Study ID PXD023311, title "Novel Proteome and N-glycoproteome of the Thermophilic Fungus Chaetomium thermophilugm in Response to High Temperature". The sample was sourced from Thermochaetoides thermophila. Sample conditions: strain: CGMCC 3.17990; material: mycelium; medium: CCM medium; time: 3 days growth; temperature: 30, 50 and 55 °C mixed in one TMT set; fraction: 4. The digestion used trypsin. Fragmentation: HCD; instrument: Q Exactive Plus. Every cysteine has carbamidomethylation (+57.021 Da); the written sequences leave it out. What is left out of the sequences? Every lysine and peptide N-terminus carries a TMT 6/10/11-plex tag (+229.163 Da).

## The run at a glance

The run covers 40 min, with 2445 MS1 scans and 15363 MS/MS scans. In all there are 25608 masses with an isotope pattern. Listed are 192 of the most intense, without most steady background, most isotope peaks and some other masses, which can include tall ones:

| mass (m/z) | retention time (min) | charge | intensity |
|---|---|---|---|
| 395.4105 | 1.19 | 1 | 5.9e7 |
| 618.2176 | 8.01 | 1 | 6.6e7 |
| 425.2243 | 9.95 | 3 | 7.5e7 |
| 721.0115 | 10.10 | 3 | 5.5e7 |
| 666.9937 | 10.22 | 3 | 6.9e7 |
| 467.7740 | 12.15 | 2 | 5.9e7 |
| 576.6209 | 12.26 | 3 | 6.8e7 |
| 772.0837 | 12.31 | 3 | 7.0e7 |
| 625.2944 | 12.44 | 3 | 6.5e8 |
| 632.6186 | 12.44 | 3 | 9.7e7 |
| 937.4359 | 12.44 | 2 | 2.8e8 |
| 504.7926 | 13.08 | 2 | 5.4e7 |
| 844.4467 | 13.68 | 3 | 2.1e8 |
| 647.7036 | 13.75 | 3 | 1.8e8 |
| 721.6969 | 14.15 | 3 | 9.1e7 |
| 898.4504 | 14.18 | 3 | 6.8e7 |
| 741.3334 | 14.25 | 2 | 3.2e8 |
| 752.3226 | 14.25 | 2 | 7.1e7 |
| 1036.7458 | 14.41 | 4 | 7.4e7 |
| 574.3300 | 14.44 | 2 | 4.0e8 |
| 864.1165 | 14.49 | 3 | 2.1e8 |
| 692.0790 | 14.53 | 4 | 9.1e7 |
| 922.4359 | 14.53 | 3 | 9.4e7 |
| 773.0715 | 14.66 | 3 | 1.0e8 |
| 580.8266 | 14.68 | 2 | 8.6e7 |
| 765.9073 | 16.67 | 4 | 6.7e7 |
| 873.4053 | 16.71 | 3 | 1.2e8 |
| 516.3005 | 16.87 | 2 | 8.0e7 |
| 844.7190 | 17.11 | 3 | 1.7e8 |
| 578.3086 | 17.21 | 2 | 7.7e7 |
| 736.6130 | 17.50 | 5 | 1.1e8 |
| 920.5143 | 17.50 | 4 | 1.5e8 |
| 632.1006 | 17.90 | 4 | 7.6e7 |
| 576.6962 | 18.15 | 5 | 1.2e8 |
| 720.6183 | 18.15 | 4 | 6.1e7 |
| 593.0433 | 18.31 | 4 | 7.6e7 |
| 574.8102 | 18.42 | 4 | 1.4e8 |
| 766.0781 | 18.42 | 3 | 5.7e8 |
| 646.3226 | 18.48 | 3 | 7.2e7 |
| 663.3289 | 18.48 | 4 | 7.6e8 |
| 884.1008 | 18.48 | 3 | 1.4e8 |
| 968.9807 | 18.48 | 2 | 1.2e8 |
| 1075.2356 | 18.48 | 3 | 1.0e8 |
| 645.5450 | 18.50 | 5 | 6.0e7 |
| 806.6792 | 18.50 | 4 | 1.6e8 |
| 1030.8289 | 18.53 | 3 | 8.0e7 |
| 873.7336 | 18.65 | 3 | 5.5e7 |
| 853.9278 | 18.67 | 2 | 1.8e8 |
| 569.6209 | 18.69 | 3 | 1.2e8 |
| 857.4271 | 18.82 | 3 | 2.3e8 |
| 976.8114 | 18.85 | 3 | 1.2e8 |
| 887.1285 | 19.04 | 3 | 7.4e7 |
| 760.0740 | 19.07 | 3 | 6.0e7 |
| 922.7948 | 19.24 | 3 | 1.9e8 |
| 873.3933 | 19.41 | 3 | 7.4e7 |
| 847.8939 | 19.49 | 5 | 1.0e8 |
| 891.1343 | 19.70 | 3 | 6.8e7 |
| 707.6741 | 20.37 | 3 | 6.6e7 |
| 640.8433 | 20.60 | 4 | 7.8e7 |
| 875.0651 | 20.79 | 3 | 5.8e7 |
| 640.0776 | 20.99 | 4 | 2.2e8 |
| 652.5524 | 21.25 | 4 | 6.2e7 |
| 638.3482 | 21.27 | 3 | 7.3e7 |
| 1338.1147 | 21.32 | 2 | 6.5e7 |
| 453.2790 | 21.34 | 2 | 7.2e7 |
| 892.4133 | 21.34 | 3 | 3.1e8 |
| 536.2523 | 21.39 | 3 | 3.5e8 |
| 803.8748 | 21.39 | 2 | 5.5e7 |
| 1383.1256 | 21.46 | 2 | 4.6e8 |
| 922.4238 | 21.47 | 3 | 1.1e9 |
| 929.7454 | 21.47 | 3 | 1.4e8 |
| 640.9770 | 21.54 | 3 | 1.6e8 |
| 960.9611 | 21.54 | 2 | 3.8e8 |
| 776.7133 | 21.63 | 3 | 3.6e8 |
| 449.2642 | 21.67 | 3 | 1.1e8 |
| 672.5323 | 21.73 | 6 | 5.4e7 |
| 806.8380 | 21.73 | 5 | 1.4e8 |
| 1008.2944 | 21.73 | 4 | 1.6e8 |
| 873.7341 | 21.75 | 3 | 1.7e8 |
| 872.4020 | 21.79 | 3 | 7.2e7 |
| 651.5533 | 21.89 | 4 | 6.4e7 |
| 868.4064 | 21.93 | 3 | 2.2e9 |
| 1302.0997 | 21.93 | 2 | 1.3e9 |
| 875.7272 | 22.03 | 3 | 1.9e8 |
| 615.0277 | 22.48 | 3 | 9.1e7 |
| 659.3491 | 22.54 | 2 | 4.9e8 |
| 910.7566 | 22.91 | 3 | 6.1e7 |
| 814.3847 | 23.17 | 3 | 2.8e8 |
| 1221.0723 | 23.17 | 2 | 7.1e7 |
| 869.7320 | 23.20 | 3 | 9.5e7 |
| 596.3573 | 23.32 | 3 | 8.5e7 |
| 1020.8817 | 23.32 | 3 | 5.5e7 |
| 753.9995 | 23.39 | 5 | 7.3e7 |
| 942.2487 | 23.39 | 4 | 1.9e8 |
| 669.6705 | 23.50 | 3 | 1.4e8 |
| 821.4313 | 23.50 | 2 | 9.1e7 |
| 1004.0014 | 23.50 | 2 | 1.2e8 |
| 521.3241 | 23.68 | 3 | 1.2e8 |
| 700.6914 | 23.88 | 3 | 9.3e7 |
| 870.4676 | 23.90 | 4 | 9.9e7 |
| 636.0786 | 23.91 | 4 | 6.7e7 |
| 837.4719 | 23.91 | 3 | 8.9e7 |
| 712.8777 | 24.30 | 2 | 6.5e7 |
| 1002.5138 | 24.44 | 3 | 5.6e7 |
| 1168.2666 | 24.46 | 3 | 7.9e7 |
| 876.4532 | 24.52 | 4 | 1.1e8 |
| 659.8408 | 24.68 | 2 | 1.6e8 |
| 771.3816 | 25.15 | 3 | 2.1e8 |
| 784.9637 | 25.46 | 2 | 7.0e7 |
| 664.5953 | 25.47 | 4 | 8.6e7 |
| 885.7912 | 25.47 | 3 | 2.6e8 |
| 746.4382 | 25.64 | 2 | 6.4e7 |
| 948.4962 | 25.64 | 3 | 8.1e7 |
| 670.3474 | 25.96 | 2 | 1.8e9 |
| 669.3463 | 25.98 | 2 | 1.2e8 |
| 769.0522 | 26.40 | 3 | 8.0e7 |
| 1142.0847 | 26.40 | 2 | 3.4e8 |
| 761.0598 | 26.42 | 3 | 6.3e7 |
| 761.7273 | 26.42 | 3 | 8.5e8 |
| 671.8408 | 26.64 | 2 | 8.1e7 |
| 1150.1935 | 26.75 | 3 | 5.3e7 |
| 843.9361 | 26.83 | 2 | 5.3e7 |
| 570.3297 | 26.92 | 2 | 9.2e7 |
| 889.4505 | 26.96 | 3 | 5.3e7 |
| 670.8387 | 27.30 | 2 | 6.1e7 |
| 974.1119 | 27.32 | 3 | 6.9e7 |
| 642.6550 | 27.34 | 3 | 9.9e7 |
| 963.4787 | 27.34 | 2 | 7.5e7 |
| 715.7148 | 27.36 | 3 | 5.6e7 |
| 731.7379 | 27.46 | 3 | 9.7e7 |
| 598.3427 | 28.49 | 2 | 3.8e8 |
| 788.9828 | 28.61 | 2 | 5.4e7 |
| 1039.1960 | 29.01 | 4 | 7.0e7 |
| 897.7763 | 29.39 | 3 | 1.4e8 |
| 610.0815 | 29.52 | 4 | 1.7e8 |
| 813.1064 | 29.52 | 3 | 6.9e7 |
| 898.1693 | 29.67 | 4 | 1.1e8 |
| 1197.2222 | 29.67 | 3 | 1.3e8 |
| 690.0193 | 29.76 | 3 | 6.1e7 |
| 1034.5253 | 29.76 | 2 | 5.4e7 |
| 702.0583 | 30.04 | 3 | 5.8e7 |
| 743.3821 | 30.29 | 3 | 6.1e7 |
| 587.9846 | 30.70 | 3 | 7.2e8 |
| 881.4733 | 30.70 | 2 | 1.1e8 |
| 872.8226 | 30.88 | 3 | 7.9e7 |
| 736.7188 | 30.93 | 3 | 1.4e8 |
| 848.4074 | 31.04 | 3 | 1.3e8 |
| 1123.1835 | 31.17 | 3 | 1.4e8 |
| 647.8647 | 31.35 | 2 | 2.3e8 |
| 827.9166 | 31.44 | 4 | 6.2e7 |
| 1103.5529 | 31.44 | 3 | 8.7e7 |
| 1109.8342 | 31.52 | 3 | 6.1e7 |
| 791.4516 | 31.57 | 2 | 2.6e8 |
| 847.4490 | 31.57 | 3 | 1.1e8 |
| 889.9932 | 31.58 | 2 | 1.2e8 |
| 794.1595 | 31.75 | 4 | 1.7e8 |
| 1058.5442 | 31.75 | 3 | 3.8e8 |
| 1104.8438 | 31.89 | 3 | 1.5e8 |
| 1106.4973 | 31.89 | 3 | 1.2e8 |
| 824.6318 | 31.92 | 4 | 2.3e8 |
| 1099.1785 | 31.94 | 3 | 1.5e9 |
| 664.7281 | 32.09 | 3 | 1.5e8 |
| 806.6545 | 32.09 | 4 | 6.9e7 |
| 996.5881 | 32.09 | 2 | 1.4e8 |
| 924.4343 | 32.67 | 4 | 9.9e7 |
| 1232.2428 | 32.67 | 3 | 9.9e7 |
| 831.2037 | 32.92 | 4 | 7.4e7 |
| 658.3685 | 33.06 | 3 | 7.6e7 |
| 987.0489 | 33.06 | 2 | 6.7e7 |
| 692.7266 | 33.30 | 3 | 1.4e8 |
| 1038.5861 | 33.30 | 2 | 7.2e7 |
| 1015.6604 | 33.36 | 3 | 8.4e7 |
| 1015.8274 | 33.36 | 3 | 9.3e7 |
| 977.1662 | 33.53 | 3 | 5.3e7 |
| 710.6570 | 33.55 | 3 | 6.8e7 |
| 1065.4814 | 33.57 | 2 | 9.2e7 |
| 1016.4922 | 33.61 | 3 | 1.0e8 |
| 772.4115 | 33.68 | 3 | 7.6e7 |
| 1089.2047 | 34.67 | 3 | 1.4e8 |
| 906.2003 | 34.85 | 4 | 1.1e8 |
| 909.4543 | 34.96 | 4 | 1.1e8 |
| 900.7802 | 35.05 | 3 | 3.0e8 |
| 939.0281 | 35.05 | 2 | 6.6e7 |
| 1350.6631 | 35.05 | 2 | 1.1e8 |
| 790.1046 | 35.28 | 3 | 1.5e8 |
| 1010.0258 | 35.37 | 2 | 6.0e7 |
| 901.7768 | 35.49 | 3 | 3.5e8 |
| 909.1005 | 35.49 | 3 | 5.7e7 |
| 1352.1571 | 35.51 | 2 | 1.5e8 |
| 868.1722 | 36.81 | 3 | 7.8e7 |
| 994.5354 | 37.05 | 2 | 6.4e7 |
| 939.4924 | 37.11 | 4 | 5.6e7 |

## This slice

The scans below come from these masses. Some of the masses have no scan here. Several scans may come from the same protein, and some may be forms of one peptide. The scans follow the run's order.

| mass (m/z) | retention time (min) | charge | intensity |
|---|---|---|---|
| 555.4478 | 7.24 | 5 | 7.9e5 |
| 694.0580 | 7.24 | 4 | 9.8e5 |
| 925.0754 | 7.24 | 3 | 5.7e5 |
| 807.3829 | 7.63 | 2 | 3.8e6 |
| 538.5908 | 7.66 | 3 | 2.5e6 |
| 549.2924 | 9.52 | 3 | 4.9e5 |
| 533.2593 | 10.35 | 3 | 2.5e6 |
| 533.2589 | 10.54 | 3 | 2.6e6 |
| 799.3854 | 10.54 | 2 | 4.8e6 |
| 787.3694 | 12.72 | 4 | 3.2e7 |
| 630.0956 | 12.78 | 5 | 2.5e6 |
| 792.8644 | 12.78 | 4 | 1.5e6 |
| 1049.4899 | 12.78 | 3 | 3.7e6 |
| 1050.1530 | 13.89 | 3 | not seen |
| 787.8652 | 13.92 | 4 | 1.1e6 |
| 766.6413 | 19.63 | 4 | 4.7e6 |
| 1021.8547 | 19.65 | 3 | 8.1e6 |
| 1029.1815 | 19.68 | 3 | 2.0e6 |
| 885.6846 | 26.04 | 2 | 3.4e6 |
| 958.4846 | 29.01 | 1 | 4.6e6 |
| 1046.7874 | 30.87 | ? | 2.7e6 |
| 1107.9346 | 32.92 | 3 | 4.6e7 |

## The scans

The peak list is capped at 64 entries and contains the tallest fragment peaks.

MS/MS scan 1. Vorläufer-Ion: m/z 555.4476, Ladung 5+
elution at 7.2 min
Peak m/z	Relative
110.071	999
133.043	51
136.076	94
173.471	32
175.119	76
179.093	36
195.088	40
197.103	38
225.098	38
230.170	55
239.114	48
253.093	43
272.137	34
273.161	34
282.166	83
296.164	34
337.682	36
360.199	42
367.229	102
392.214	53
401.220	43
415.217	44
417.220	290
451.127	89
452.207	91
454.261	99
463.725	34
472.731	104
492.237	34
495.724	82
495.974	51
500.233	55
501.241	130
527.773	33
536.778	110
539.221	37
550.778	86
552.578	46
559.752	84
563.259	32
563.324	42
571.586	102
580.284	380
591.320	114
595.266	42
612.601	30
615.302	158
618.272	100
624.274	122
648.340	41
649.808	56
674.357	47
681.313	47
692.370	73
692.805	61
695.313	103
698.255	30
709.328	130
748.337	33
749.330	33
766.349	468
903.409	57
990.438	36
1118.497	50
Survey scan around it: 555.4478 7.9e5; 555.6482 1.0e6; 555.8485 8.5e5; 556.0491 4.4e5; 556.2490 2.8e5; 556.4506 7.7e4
What each peak is:
110.071  immonium H
133.043  immonium C(cam)
136.076  immonium Y
175.119  y(1)
195.088  int HG
197.103  int SH-CO
225.098  int SH
230.170  tag ion
239.114  int HT
253.093  int HD
272.137  y(2)-NH3
296.164  b(3)²⁺
337.682  b(4)-H2O²⁺
360.199  y(3)
367.229  b(1)
415.217  b(5)²⁺
417.220  y(4)
452.207  y(8)²⁺
454.261  b(2)
463.725  b(6)-H2O²⁺
472.731  b(6)²⁺
492.237  b(7)-H2O²⁺
495.724  y(9)²⁺
501.241  b(7)²⁺
550.778  b(8)²⁺
552.578  b(12)³⁺
559.752  y(11)²⁺
563.259  y(5)-NH3
563.324  a(3)
571.586  b(13)³⁺
580.284  y(5)
591.320  b(3)
595.266  b(14)³⁺
615.302  b(9)²⁺
624.274  y(12)²⁺
674.357  b(4)-H2O
692.370  b(4)
692.805  y(13)²⁺
695.313  b(10)²⁺
709.328  y(6)
748.337  y(7)-H2O
766.349  y(7)
903.409  y(8)
990.438  y(9)
1118.497  y(11)
Assignment: HSHTHDGVECHEGASHGEYGANR
Confidence in the match: 99%
Source protein: Phospholipase (CTHT_0038480, G0S8L2, Chaetomium thermophilum)

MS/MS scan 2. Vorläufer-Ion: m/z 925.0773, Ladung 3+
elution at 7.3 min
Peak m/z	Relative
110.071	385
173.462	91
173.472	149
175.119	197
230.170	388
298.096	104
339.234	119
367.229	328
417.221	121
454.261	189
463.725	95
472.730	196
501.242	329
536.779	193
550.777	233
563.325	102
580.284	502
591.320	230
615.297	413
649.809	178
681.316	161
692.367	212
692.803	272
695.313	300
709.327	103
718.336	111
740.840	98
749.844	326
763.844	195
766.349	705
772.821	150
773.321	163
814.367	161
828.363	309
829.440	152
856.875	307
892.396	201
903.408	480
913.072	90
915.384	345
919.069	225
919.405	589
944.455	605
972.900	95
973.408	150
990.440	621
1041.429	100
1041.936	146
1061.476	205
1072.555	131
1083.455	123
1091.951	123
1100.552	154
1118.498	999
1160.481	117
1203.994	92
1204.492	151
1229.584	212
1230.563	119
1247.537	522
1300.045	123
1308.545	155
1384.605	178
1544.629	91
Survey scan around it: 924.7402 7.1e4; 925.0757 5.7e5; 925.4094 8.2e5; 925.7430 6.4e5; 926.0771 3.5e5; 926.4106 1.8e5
The same neutral mass as scan 1, in a different charge state and at about the same time. The peaks in common include scan 1's y(4), y(5), y(6), y(7), y(8), y(9), y(11) and y(13)²⁺.
What each peak is:
110.071  immonium H
175.119  y(1)
230.170  tag ion
298.096  int CH
339.234  a(1)
367.229  b(1)
417.221  y(4)
454.261  b(2)
463.725  b(6)-H2O²⁺
472.730  b(6)²⁺
501.242  b(7)²⁺
550.777  b(8)²⁺
563.325  a(3)
580.284  y(5)
591.320  b(3)
615.297  b(9)²⁺
692.367  b(4)
692.803  y(13)²⁺
695.313  b(10)²⁺
709.327  y(6)
763.844  b(11)²⁺
766.349  y(7)
772.821  y(14)²⁺
773.321  y(14)²⁺+i
828.363  b(12)²⁺
856.875  b(13)²⁺
892.396  b(14)²⁺
903.408  y(8)
915.384  y(17)²⁺
919.069  p-H2O³⁺
919.405  p-NH3³⁺
944.455  b(6)
972.900  y(18)²⁺
973.408  y(9)-NH3
990.440  y(9)
1041.429  y(19)²⁺
1041.936  y(19)²⁺+i
1061.476  y(10)
1072.555  a(8)
1091.951  y(20)²⁺
1100.552  b(8)
1118.498  y(11)
1160.481  y(21)²⁺
1203.994  y(22)²⁺
1204.492  y(22)²⁺+i
1229.584  b(9)
1247.537  y(12)
1300.045  b(22)²⁺
1384.605  y(13)
1544.629  y(14)
Assignment: HSHTHDGVECHEGASHGEYGANR
Confidence in the match: 99%
Source protein: Phospholipase (CTHT_0038480, G0S8L2, Chaetomium thermophilum)

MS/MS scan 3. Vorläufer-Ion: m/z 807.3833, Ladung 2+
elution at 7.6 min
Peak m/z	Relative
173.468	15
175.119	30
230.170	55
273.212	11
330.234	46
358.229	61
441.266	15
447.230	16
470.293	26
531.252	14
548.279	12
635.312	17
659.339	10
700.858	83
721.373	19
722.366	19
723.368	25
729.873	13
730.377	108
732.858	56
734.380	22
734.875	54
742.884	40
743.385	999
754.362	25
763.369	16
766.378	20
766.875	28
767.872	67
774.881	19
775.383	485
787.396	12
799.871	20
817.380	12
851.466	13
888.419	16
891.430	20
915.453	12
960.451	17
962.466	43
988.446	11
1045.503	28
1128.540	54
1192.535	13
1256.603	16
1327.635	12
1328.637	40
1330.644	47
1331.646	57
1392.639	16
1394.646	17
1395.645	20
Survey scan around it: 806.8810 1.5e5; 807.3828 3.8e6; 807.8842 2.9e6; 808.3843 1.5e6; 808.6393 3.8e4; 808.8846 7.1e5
What each peak is:
175.119  y(1)
230.170  tag ion
330.234  a(1)
358.229  b(1)
441.266  b(2)-CH4SO
447.230  y(5)
531.252  y(6)-NH3
548.279  y(6)
635.312  y(7)
659.339  b(4)-CH4SO
763.369  y(8)
775.383  p-CH4SO²⁺
787.396  b(5)-CH4SO
891.430  y(9)
915.453  b(6)-CH4SO
962.466  y(10)
1045.503  y(11)-CH4SO
1192.535  y(12)-CH4SO
Assignment: QM(ox)M(ox)AQQSTGSGAR
Confidence in the match: 90%
Source protein: Uncharacterized protein (CTHT_0052210, G0SDL5, Chaetomium thermophilum)

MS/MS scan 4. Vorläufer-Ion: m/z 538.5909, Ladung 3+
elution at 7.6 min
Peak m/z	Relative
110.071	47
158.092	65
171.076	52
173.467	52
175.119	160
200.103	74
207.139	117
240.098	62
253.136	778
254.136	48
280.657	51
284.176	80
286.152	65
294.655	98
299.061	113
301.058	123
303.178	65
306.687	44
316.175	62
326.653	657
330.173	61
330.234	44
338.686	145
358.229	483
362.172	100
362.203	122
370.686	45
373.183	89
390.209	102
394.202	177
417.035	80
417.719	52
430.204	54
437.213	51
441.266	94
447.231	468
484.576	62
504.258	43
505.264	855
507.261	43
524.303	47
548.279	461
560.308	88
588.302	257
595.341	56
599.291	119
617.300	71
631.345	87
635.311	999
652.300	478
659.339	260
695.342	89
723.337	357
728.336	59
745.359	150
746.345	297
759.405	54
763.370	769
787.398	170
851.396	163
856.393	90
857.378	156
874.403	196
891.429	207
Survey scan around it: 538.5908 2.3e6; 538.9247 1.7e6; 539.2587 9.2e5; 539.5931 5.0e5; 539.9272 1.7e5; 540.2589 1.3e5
The same neutral mass as scan 3, at another charge and at about the same time. Shared peaks include scan 3's b(1), y(1), y(5), y(6), y(7), y(8) and y(9).
What each peak is:
158.092  y(1)-NH3
175.119  y(1)
200.103  int AQ
286.152  y(3)-NH3
303.178  y(3)
330.234  a(1)
358.229  b(1)
373.183  y(4)-NH3
390.209  y(4)
430.204  y(5)-NH3
437.213  y(9)-H2O²⁺
441.266  b(2)-CH4SO
447.231  y(5)
505.264  b(2)
548.279  y(6)
588.302  b(3)-CH4SO
617.300  y(7)-H2O
635.311  y(7)
652.300  b(3)
659.339  b(4)-CH4SO
695.342  a(4)
723.337  b(4)
745.359  y(8)-H2O
746.345  y(8)-NH3
763.370  y(8)
787.398  b(5)-CH4SO
851.396  b(5)
874.403  y(9)-NH3
891.429  y(9)
Assignment: QM(ox)M(ox)AQQSTGSGAR
Confidence in the match: 99%
Source protein: Uncharacterized protein (CTHT_0052210, G0SDL5, Chaetomium thermophilum)

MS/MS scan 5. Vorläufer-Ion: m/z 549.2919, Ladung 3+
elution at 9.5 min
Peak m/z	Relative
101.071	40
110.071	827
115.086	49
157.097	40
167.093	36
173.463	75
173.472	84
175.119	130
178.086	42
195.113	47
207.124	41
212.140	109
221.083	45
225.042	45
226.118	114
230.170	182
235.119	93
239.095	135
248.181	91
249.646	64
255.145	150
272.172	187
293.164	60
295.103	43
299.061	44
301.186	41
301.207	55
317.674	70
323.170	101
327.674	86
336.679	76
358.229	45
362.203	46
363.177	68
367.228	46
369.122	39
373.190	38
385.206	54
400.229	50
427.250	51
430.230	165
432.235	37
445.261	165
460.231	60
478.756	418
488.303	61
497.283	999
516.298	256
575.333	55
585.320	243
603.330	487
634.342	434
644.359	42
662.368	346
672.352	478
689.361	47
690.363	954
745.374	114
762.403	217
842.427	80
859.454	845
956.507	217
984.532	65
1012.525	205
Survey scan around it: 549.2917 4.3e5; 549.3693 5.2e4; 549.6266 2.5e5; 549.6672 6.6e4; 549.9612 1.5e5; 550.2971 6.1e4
What each peak is:
101.071  immonium Q
110.071  immonium H
175.119  y(1)
195.113  int PP
207.124  int HP-CO
226.118  int PQ
230.170  tag ion
235.119  int HP
255.145  y(2)-NH3
272.172  y(2)
301.207  b(1)
317.674  y(5)²⁺
323.170  int PPQ
358.229  b(2)
363.177  int PQH
373.190  y(6)-NH3²⁺
400.229  y(3)
427.250  b(3)-H2O
430.230  y(7)²⁺
445.261  b(3)
460.231  int PPQH
478.756  y(8)²⁺
488.303  a(4)
497.283  y(4)
516.298  b(4)
575.333  a(5)
585.320  b(5)-H2O
603.330  b(5)
634.342  y(5)
662.368  a(6)
672.352  b(6)-H2O
690.363  b(6)
745.374  y(6)-NH3
762.403  y(6)
842.427  y(7)-NH3
859.454  y(7)
956.507  y(8)
984.532  a(9)
1012.525  b(9)
Assignment: AGSASSPPQHPQPR
Confidence in the match: 99%
Source protein: Repressor of RNA polymerase III transcription MAF1 (CTHT_0050980, G0SD95, Chaetomium thermophilum)

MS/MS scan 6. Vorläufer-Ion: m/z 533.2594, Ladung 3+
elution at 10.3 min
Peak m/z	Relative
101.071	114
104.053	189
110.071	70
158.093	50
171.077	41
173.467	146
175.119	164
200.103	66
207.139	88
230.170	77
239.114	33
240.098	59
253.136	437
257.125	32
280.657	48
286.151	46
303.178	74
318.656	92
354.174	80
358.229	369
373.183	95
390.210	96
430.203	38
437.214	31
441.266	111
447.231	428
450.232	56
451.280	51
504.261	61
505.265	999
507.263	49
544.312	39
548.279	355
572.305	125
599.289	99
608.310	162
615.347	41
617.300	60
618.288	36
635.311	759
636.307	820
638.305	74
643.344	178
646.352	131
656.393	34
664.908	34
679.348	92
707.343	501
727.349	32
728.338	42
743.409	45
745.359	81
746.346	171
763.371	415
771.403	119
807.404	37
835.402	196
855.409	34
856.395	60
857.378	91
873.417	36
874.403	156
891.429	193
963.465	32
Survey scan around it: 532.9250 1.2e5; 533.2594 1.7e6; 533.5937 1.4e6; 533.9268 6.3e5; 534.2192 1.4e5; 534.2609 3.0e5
Against scan 4, this peptide measures about 15.99 Da lighter. Shared peaks include scan 4's y(1), y(3), y(4), y(5), y(6), y(7), y(8) and y(9). Moved by the same mass: that scan's b(3) to 636.307, b(4) to 707.343, b(5) to 835.402.
What each peak is:
101.071  immonium Q
104.053  immonium M
158.093  y(1)-NH3
175.119  y(1)
200.103  int AQ
230.170  tag ion
257.125  int QQ
286.151  y(3)-NH3
303.178  y(3)
358.229  b(1)
373.183  y(4)-NH3
390.210  y(4)
430.203  y(5)-NH3
437.214  y(9)-H2O²⁺
441.266  b(2)-CH4SO
447.231  y(5)
505.265  b(2)
548.279  y(6)
572.305  b(3)-CH4SO
608.310  a(3)
617.300  y(7)-H2O
635.311  y(7)
636.307  b(3)
643.344  b(4)-CH4SO
679.348  a(4)
707.343  b(4)
745.359  y(8)-H2O
746.346  y(8)-NH3
763.371  y(8)
771.403  b(5)-CH4SO
807.404  a(5)
835.402  b(5)
873.417  y(9)-H2O
874.403  y(9)-NH3
891.429  y(9)
963.465  b(6)
Assignment: QM(ox)MAQQSTGSGAR
Confidence in the match: 99%
Source protein: Uncharacterized protein (CTHT_0052210, G0SDL5, Chaetomium thermophilum)

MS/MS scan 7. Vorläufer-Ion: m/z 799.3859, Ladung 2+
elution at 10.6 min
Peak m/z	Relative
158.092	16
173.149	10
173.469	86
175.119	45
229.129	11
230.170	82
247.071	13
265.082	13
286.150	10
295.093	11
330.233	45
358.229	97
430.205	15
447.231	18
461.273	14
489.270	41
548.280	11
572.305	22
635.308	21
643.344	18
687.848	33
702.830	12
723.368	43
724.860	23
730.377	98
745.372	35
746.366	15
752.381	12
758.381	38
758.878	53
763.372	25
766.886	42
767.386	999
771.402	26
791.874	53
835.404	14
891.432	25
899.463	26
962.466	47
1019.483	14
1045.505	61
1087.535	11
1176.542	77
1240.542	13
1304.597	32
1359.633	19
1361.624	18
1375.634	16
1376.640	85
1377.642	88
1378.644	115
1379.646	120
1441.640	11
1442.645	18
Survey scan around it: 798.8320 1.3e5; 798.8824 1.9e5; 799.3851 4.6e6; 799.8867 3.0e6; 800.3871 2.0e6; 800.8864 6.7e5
The same neutral mass as scan 6, at another charge and at about the same time. A modification may sit on another residue here, which would move the fragments between the two sites. Recurring here: that scan's b(1), b(5), y(1), y(5), y(6), y(7), y(8) and y(9).
What each peak is:
158.092  y(1)-NH3
175.119  y(1)
229.129  y(2)-NH3
230.170  tag ion
286.150  y(3)-NH3
330.233  a(1)
358.229  b(1)
430.205  y(5)-NH3
447.231  y(5)
461.273  a(2)
489.270  b(2)
548.280  y(6)
572.305  b(3)-CH4SO
635.308  y(7)
643.344  b(4)-CH4SO
763.372  y(8)
767.386  p-CH4SO²⁺
771.402  b(5)-CH4SO
835.404  b(5)
891.432  y(9)
899.463  b(6)-CH4SO
962.466  y(10)
1045.505  y(11)-CH4SO
1087.535  b(8)-CH4SO
1176.542  y(12)-CH4SO
1240.542  y(12)
Assignment: QMM(ox)AQQSTGSGAR
Confidence in the match: 98%
Source protein: Uncharacterized protein (CTHT_0052210, G0SDL5, Chaetomium thermophilum)

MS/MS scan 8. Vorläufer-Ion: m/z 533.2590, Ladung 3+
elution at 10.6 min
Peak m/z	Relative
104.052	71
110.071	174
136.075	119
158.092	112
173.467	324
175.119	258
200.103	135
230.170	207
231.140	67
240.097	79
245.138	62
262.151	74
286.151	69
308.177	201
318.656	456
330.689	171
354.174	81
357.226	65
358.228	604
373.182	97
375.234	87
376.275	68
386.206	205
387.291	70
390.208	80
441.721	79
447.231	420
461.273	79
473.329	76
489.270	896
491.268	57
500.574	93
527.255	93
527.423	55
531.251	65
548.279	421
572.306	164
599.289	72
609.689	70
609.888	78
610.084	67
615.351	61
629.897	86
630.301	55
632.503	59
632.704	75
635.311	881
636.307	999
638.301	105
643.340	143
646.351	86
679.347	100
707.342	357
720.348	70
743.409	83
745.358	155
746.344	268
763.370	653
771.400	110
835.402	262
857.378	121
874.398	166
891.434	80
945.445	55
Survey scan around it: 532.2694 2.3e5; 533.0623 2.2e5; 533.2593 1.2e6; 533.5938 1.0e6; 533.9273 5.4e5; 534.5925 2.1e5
Same precursor as scan 6 and at about the same time. A modification may sit on another residue here, which would move the fragments between the two sites. Shared peaks include scan 6's b(5), y(1), y(4), y(5), y(6), y(7), y(8) and y(9).
What each peak is:
104.052  immonium M
158.092  y(1)-NH3
175.119  y(1)
200.103  int AQ
230.170  tag ion
286.151  y(3)-NH3
358.228  b(1)
373.182  y(4)-NH3
390.208  y(4)
447.231  y(5)
461.273  a(2)
489.270  b(2)
527.255  p-H2O³⁺
531.251  y(6)-NH3
548.279  y(6)
572.306  b(3)-CH4SO
635.311  y(7)
636.307  b(3)
643.340  b(4)-CH4SO
679.347  a(4)
707.342  b(4)
745.358  y(8)-H2O
746.344  y(8)-NH3
763.370  y(8)
771.400  b(5)-CH4SO
835.402  b(5)
874.398  y(9)-NH3
891.434  y(9)
945.445  b(6)-H2O
Assignment: QMM(ox)AQQSTGSGAR
Confidence in the match: 99%
Source protein: Uncharacterized protein (CTHT_0052210, G0SDL5, Chaetomium thermophilum)

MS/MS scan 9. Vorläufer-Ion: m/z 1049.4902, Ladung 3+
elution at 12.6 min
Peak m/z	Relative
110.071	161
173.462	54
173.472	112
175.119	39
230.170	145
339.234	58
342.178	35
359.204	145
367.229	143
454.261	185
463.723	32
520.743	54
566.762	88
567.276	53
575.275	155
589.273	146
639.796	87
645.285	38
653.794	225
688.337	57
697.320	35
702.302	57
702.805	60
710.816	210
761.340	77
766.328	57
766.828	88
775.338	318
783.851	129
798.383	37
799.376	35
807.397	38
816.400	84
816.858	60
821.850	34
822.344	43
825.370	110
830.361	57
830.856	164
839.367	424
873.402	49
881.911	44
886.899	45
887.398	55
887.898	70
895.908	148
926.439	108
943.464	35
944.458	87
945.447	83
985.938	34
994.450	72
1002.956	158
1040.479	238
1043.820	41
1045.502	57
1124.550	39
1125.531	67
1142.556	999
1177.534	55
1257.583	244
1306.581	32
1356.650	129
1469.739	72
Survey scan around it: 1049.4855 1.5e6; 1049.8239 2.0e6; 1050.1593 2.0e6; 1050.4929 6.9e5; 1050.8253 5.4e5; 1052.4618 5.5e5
What each peak is:
110.071  immonium H
175.119  y(1)
230.170  tag ion
339.234  a(1)
342.178  y(3)-NH3
359.204  y(3)
367.229  b(1)
454.261  b(2)
463.723  b(6)²⁺
520.743  b(7)²⁺
589.273  b(8)²⁺
645.285  b(9)-NH3²⁺
653.794  b(9)²⁺
688.337  y(6)
702.302  b(10)-NH3²⁺
702.805  b(10)-NH3²⁺+i
710.816  b(10)²⁺
766.328  b(11)-H2O²⁺
766.828  b(11)-NH3²⁺
775.338  b(11)²⁺
798.383  b(5)
799.376  y(7)-NH3
816.400  y(7)
830.361  b(12)-H2O²⁺
830.856  b(12)-NH3²⁺
839.367  b(12)²⁺
886.899  b(13)-H2O²⁺
887.398  b(13)-NH3²⁺
887.898  b(13)-NH3²⁺+i
895.908  b(13)²⁺
926.439  b(6)
944.458  y(8)
945.447  b(14)²⁺
994.450  b(15)-NH3²⁺
1002.956  b(15)²⁺
1040.479  b(7)
1043.820  p-NH3³⁺
1045.502  y(9)
1124.550  y(10)-H2O
1125.531  y(10)-NH3
1142.556  y(10)
1177.534  b(8)
1257.583  y(11)
1306.581  b(9)
1356.650  y(12)
1469.739  y(13)
Assignment: HSPCSQNHENEQLVDPTQQSNQPSR
Confidence in the match: 99%
Source protein: Major facilitator superfamily (MFS) profile domain-containing protein (CTHT_0011830, G0S0Z9, Chaetomium thermophilum)

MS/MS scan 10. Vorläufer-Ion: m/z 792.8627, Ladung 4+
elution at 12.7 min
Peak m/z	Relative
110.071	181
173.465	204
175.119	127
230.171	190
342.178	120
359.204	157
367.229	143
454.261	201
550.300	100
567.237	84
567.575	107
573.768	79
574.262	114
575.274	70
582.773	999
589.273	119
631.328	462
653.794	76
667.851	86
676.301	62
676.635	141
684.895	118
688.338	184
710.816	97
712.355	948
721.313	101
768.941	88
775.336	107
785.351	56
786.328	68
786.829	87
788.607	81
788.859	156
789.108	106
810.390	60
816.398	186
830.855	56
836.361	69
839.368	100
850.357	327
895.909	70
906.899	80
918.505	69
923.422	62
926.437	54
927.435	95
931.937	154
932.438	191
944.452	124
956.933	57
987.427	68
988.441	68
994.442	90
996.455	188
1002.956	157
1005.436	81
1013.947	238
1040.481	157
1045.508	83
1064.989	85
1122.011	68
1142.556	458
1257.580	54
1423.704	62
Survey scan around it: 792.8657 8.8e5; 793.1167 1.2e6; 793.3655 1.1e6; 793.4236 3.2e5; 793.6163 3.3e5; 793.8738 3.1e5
What each peak is: nothing assigned
Assignment: no reliable match

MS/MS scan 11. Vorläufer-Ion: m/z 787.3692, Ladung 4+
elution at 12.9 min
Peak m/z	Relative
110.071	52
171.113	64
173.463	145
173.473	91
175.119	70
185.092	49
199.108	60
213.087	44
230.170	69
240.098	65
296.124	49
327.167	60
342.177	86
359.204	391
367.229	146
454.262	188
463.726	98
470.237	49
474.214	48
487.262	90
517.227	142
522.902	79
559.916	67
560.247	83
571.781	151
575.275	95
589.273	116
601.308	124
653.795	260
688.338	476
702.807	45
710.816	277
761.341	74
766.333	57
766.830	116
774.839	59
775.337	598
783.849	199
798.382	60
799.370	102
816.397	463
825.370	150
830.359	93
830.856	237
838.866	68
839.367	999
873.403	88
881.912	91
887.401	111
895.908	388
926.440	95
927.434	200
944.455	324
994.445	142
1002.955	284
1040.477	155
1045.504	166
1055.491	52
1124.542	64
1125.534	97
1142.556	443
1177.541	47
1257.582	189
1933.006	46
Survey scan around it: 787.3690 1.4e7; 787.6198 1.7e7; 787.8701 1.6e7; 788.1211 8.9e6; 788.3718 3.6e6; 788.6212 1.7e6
Same neutral mass as scan 9, at another charge and at about the same time. Recurring here: that scan's y(1), y(3), y(6), y(7), y(8), y(9), y(10) and y(11).
What each peak is:
110.071  immonium H
171.113  int PT-CO
175.119  y(1)
185.092  int SP
199.108  int PT
213.087  int DP
230.170  tag ion
327.167  int PTQ
342.177  y(3)-NH3
359.204  y(3)
367.229  b(1)
454.262  b(2)
463.726  b(6)²⁺
470.237  y(4)-NH3
474.214  b(10)³⁺
487.262  y(4)
517.227  b(11)³⁺
559.916  b(12)³⁺
560.247  b(12)³⁺+i
571.781  y(10)²⁺
589.273  b(8)²⁺
601.308  y(5)
653.795  b(9)²⁺
688.338  y(6)
710.816  b(10)²⁺
766.333  b(11)-H2O²⁺
766.830  b(11)-NH3²⁺
775.337  b(11)²⁺
798.382  b(5)
799.370  y(7)-NH3
816.397  y(7)
830.359  b(12)-H2O²⁺
830.856  b(12)-NH3²⁺
839.367  b(12)²⁺
887.401  b(21)³⁺
895.908  b(13)²⁺
926.440  b(6)
927.434  y(8)-NH3
944.455  y(8)
994.445  b(15)-NH3²⁺
1002.955  b(15)²⁺
1040.477  b(7)
1045.504  y(9)
1124.542  y(10)-H2O
1125.534  y(10)-NH3
1142.556  y(10)
1177.541  b(8)
1257.582  y(11)
Assignment: HSPCSQNHENEQLVDPTQQSNQPSR
Confidence in the match: 99%
Source protein: Major facilitator superfamily (MFS) profile domain-containing protein (CTHT_0011830, G0S0Z9, Chaetomium thermophilum)

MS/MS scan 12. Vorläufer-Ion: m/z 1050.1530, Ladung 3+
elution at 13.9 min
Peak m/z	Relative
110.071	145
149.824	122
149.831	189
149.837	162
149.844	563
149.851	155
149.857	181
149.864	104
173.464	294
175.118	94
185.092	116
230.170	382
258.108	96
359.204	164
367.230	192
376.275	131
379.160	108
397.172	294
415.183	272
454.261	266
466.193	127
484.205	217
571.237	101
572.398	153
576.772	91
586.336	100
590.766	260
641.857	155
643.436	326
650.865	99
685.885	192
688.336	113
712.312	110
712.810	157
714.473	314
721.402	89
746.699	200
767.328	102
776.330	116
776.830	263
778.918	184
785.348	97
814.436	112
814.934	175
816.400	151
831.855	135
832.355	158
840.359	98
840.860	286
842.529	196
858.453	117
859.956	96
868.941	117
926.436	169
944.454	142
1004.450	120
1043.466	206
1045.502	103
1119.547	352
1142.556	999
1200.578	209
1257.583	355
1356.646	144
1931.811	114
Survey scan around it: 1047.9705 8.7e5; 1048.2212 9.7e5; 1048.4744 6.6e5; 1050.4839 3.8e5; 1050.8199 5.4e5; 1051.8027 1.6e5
What each peak is:
110.071  immonium H
175.118  y(1)
230.170  tag ion
359.204  y(3)
367.230  b(1)
454.261  b(2)
688.336  y(6)
816.400  y(7)
840.359  b(12)²⁺
926.436  b(6)
944.454  y(8)
1043.466  b(16)-H2O²⁺
1045.502  y(9)
1142.556  y(10)
1257.583  y(11)
1356.646  y(12)
Assignment: HSPCSQN(deam)HEN(deam)EQLVDPTQQSNQPSR
Confidence in the match: 45%
Not ruled out: HSPCSQNHEN(deam)EQLVDPTQQSNQPSR with an M+1 precursor (25%); HSPCSQN(deam)HENEQLVDPTQQSNQPSR with an M+1 precursor (15%)
Source protein: Major facilitator superfamily (MFS) profile domain-containing protein (CTHT_0011830, G0S0Z9, Chaetomium thermophilum)

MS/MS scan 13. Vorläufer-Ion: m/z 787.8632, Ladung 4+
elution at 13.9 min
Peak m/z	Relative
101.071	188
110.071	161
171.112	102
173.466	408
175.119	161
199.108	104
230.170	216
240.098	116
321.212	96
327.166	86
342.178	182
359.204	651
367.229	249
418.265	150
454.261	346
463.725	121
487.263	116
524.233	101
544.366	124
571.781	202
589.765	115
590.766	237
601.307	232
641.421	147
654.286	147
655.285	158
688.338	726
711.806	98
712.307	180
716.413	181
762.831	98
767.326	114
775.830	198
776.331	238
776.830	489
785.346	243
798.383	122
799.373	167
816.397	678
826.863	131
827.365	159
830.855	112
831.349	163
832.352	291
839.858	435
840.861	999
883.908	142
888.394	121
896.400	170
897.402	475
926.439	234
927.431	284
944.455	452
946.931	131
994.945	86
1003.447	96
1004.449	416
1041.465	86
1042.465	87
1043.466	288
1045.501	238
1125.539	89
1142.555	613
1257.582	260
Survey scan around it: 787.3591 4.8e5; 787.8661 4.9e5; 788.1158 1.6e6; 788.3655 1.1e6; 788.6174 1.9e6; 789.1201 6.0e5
What each peak is:
101.071  immonium Q
110.071  immonium H
171.112  int PT-CO
175.119  y(1)
199.108  int PT
230.170  tag ion
327.166  int PTQ
342.178  y(3)-NH3
359.204  y(3)
367.229  b(1)
454.261  b(2)
463.725  b(6)²⁺
487.263  y(4)
571.781  y(10)²⁺
589.765  b(8)²⁺
601.307  y(5)
654.286  b(9)²⁺
688.338  y(6)
775.830  b(11)²⁺
776.331  b(11)²⁺+i
798.383  b(5)
799.373  y(7)-NH3
816.397  y(7)
830.855  b(12)-H2O²⁺
831.349  b(12)-NH3²⁺
839.858  b(12)²⁺
896.400  b(13)²⁺
926.439  b(6)
927.431  y(8)-NH3
944.455  y(8)
1003.447  b(15)²⁺
1041.465  b(7)
1042.465  b(7)+i
1043.466  b(16)-NH3²⁺
1045.501  y(9)
1125.539  y(10)-NH3
1142.555  y(10)
1257.582  y(11)
Assignment: HSPCSQN(deam)HENEQLVDPTQQSNQPSR with an M+1 precursor
Confidence in the match: 90%
Source protein: Major facilitator superfamily (MFS) profile domain-containing protein (CTHT_0011830, G0S0Z9, Chaetomium thermophilum)

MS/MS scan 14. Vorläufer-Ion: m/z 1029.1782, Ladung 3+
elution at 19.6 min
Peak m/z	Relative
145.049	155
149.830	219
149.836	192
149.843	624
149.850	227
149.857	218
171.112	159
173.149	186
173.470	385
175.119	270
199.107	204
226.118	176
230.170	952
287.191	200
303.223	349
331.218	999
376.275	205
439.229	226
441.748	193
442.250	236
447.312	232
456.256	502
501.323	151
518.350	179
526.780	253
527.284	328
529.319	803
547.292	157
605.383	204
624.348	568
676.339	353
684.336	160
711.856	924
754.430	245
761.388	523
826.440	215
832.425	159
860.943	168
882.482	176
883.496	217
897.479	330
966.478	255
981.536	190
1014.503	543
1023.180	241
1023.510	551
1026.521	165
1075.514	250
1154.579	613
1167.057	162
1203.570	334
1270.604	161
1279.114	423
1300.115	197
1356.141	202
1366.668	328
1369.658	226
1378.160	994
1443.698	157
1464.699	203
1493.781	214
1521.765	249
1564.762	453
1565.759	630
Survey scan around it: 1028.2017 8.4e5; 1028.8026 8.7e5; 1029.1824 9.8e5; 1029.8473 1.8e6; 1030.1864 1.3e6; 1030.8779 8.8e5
What each peak is: nothing assigned
Assignment: no confident match

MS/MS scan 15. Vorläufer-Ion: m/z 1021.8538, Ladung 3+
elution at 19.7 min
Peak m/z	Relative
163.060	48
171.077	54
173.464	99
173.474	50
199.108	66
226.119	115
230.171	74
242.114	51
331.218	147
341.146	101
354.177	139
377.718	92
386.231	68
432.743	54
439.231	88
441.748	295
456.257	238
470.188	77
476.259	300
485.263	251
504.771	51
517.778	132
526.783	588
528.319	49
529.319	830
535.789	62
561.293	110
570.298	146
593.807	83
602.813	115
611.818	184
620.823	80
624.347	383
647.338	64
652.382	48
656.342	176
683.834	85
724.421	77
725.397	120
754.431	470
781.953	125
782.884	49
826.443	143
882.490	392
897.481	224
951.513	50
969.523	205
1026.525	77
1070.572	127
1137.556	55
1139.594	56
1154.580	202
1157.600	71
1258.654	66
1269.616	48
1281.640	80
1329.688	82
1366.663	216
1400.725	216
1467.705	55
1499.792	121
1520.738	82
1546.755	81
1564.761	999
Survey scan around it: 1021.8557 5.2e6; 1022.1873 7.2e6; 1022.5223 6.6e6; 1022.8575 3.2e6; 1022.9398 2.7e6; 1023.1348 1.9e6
What each peak is:
199.108  int PT
226.119  int PQ
230.171  tag ion
331.218  b(1)
341.146  int PDQ
354.177  int PQQ
439.231  y(4)-NH3
456.257  y(4)
470.188  int PDQE
529.319  b(3)
624.347  y(6)
683.834  y(13)²⁺
725.397  y(7)
754.431  b(5)
782.884  y(15)²⁺
826.443  y(8)
882.490  b(6)
897.481  y(9)
951.513  b(7)-H2O
969.523  b(7)
1026.525  y(10)
1070.572  b(8)
1137.556  y(11)-NH3
1139.594  b(9)-H2O
1154.580  y(11)
1157.600  b(9)
1258.654  b(10)
1269.616  y(12)
1329.688  b(11)
1366.663  y(13)
1400.725  b(12)
1467.705  y(14)
1499.792  b(13)
1546.755  y(15)-H2O
1564.761  y(15)
Assignment: TPTPQQSTSTAAVPTPDQEATTPAPPSR
Confidence in the match: 99%
Source protein: Protein kinase domain-containing protein (CTHT_0011720, G0S0Y9, Chaetomium thermophilum)

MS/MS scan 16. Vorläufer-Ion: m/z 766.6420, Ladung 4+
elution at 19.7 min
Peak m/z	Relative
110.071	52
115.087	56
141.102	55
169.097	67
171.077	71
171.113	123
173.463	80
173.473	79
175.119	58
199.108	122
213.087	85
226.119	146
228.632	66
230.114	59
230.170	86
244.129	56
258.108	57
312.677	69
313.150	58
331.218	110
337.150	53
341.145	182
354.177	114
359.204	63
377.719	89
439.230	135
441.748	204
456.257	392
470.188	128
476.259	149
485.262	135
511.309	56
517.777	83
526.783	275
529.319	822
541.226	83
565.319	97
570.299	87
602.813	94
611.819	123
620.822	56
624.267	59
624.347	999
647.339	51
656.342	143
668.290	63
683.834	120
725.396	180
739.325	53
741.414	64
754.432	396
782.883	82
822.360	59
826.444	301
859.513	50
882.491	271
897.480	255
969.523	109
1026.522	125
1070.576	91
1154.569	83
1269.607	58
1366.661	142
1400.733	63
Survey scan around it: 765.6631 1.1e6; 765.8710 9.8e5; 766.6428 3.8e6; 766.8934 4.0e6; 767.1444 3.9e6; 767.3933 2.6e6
Same neutral mass as scan 15, in a different charge state and at about the same time. The peaks in common include scan 15's y(7), y(8), y(9), y(10), y(12), y(13), y(13)²⁺ and y(15)²⁺.
What each peak is:
141.102  int PA-CO
169.097  int PA
171.113  int AV
175.119  y(1)
199.108  int PT
213.087  int PD
226.119  int PQ
228.632  y(4)²⁺
230.114  int QE-CO
230.170  tag ion
244.129  int TAA
258.108  int QE
312.677  y(6)²⁺
331.218  b(1)
341.145  int PDQ
354.177  int PQQ
359.204  y(3)
439.230  y(4)-NH3
456.257  y(4)
470.188  int PDQE
511.309  b(3)-H2O
529.319  b(3)
541.226  int PDQEA
624.347  y(6)
668.290  int PTPDQE
683.834  y(13)²⁺
725.396  y(7)
754.432  b(5)
782.883  y(15)²⁺
826.444  y(8)
882.491  b(6)
897.480  y(9)
969.523  b(7)
1026.522  y(10)
1070.576  b(8)
1269.607  y(12)
1366.661  y(13)
1400.733  b(12)
Assignment: TPTPQQSTSTAAVPTPDQEATTPAPPSR
Confidence in the match: 99%
Source protein: Protein kinase domain-containing protein (CTHT_0011720, G0S0Y9, Chaetomium thermophilum)

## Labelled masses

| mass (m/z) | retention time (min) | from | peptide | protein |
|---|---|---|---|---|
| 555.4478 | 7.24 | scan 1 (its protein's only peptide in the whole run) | HSHTHDGVECHEGASHGEYGANR | Phospholipase (G0S8L2) (rests on one peptide) |
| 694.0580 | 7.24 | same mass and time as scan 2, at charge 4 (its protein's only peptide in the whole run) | HSHTHDGVECHEGASHGEYGANR | Phospholipase (G0S8L2) (rests on one peptide) |
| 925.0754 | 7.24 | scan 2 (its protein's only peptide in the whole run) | HSHTHDGVECHEGASHGEYGANR | Phospholipase (G0S8L2) (rests on one peptide) |
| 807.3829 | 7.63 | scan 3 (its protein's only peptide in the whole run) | QM(ox)M(ox)AQQSTGSGAR | Uncharacterized protein (G0SDL5) (rests on one peptide) |
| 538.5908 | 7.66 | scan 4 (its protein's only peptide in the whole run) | QM(ox)M(ox)AQQSTGSGAR | Uncharacterized protein (G0SDL5) (rests on one peptide) |
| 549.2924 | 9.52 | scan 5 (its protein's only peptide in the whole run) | AGSASSPPQHPQPR | Repressor of RNA polymerase III transcription MAF1 (G0SD95) (rests on one peptide) |
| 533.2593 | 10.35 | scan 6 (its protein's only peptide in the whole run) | QM(ox)MAQQSTGSGAR | Uncharacterized protein (G0SDL5) (rests on one peptide) |
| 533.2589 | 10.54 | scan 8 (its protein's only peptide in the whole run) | QMM(ox)AQQSTGSGAR | Uncharacterized protein (G0SDL5) (rests on one peptide) |
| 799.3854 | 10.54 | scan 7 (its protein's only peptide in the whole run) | QMM(ox)AQQSTGSGAR | Uncharacterized protein (G0SDL5) (rests on one peptide) |
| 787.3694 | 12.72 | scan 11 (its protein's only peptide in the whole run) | HSPCSQNHENEQLVDPTQQSNQPSR | Major facilitator superfamily (MFS) profile domain-containing protein (G0S0Z9) (rests on one peptide) |
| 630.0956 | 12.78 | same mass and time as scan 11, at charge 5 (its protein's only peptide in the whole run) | HSPCSQNHENEQLVDPTQQSNQPSR | Major facilitator superfamily (MFS) profile domain-containing protein (G0S0Z9) (rests on one peptide) |
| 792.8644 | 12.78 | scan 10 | unknown | - |
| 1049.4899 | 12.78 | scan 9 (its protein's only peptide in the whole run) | HSPCSQNHENEQLVDPTQQSNQPSR | Major facilitator superfamily (MFS) profile domain-containing protein (G0S0Z9) (rests on one peptide) |
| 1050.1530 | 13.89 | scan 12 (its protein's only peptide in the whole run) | HSPCSQN(deam)HEN(deam)EQLVDPTQQSNQPSR (uncertain) | Major facilitator superfamily (MFS) profile domain-containing protein (G0S0Z9) (rests on one peptide) |
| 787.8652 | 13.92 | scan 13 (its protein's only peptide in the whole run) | HSPCSQN(deam)HENEQLVDPTQQSNQPSR with an M+1 precursor | Major facilitator superfamily (MFS) profile domain-containing protein (G0S0Z9) (rests on one peptide) |
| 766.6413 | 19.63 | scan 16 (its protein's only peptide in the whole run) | TPTPQQSTSTAAVPTPDQEATTPAPPSR | Protein kinase domain-containing protein (G0S0Y9) (rests on one peptide) |
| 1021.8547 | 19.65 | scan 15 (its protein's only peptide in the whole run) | TPTPQQSTSTAAVPTPDQEATTPAPPSR | Protein kinase domain-containing protein (G0S0Y9) (rests on one peptide) |
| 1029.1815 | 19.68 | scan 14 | unknown | - |
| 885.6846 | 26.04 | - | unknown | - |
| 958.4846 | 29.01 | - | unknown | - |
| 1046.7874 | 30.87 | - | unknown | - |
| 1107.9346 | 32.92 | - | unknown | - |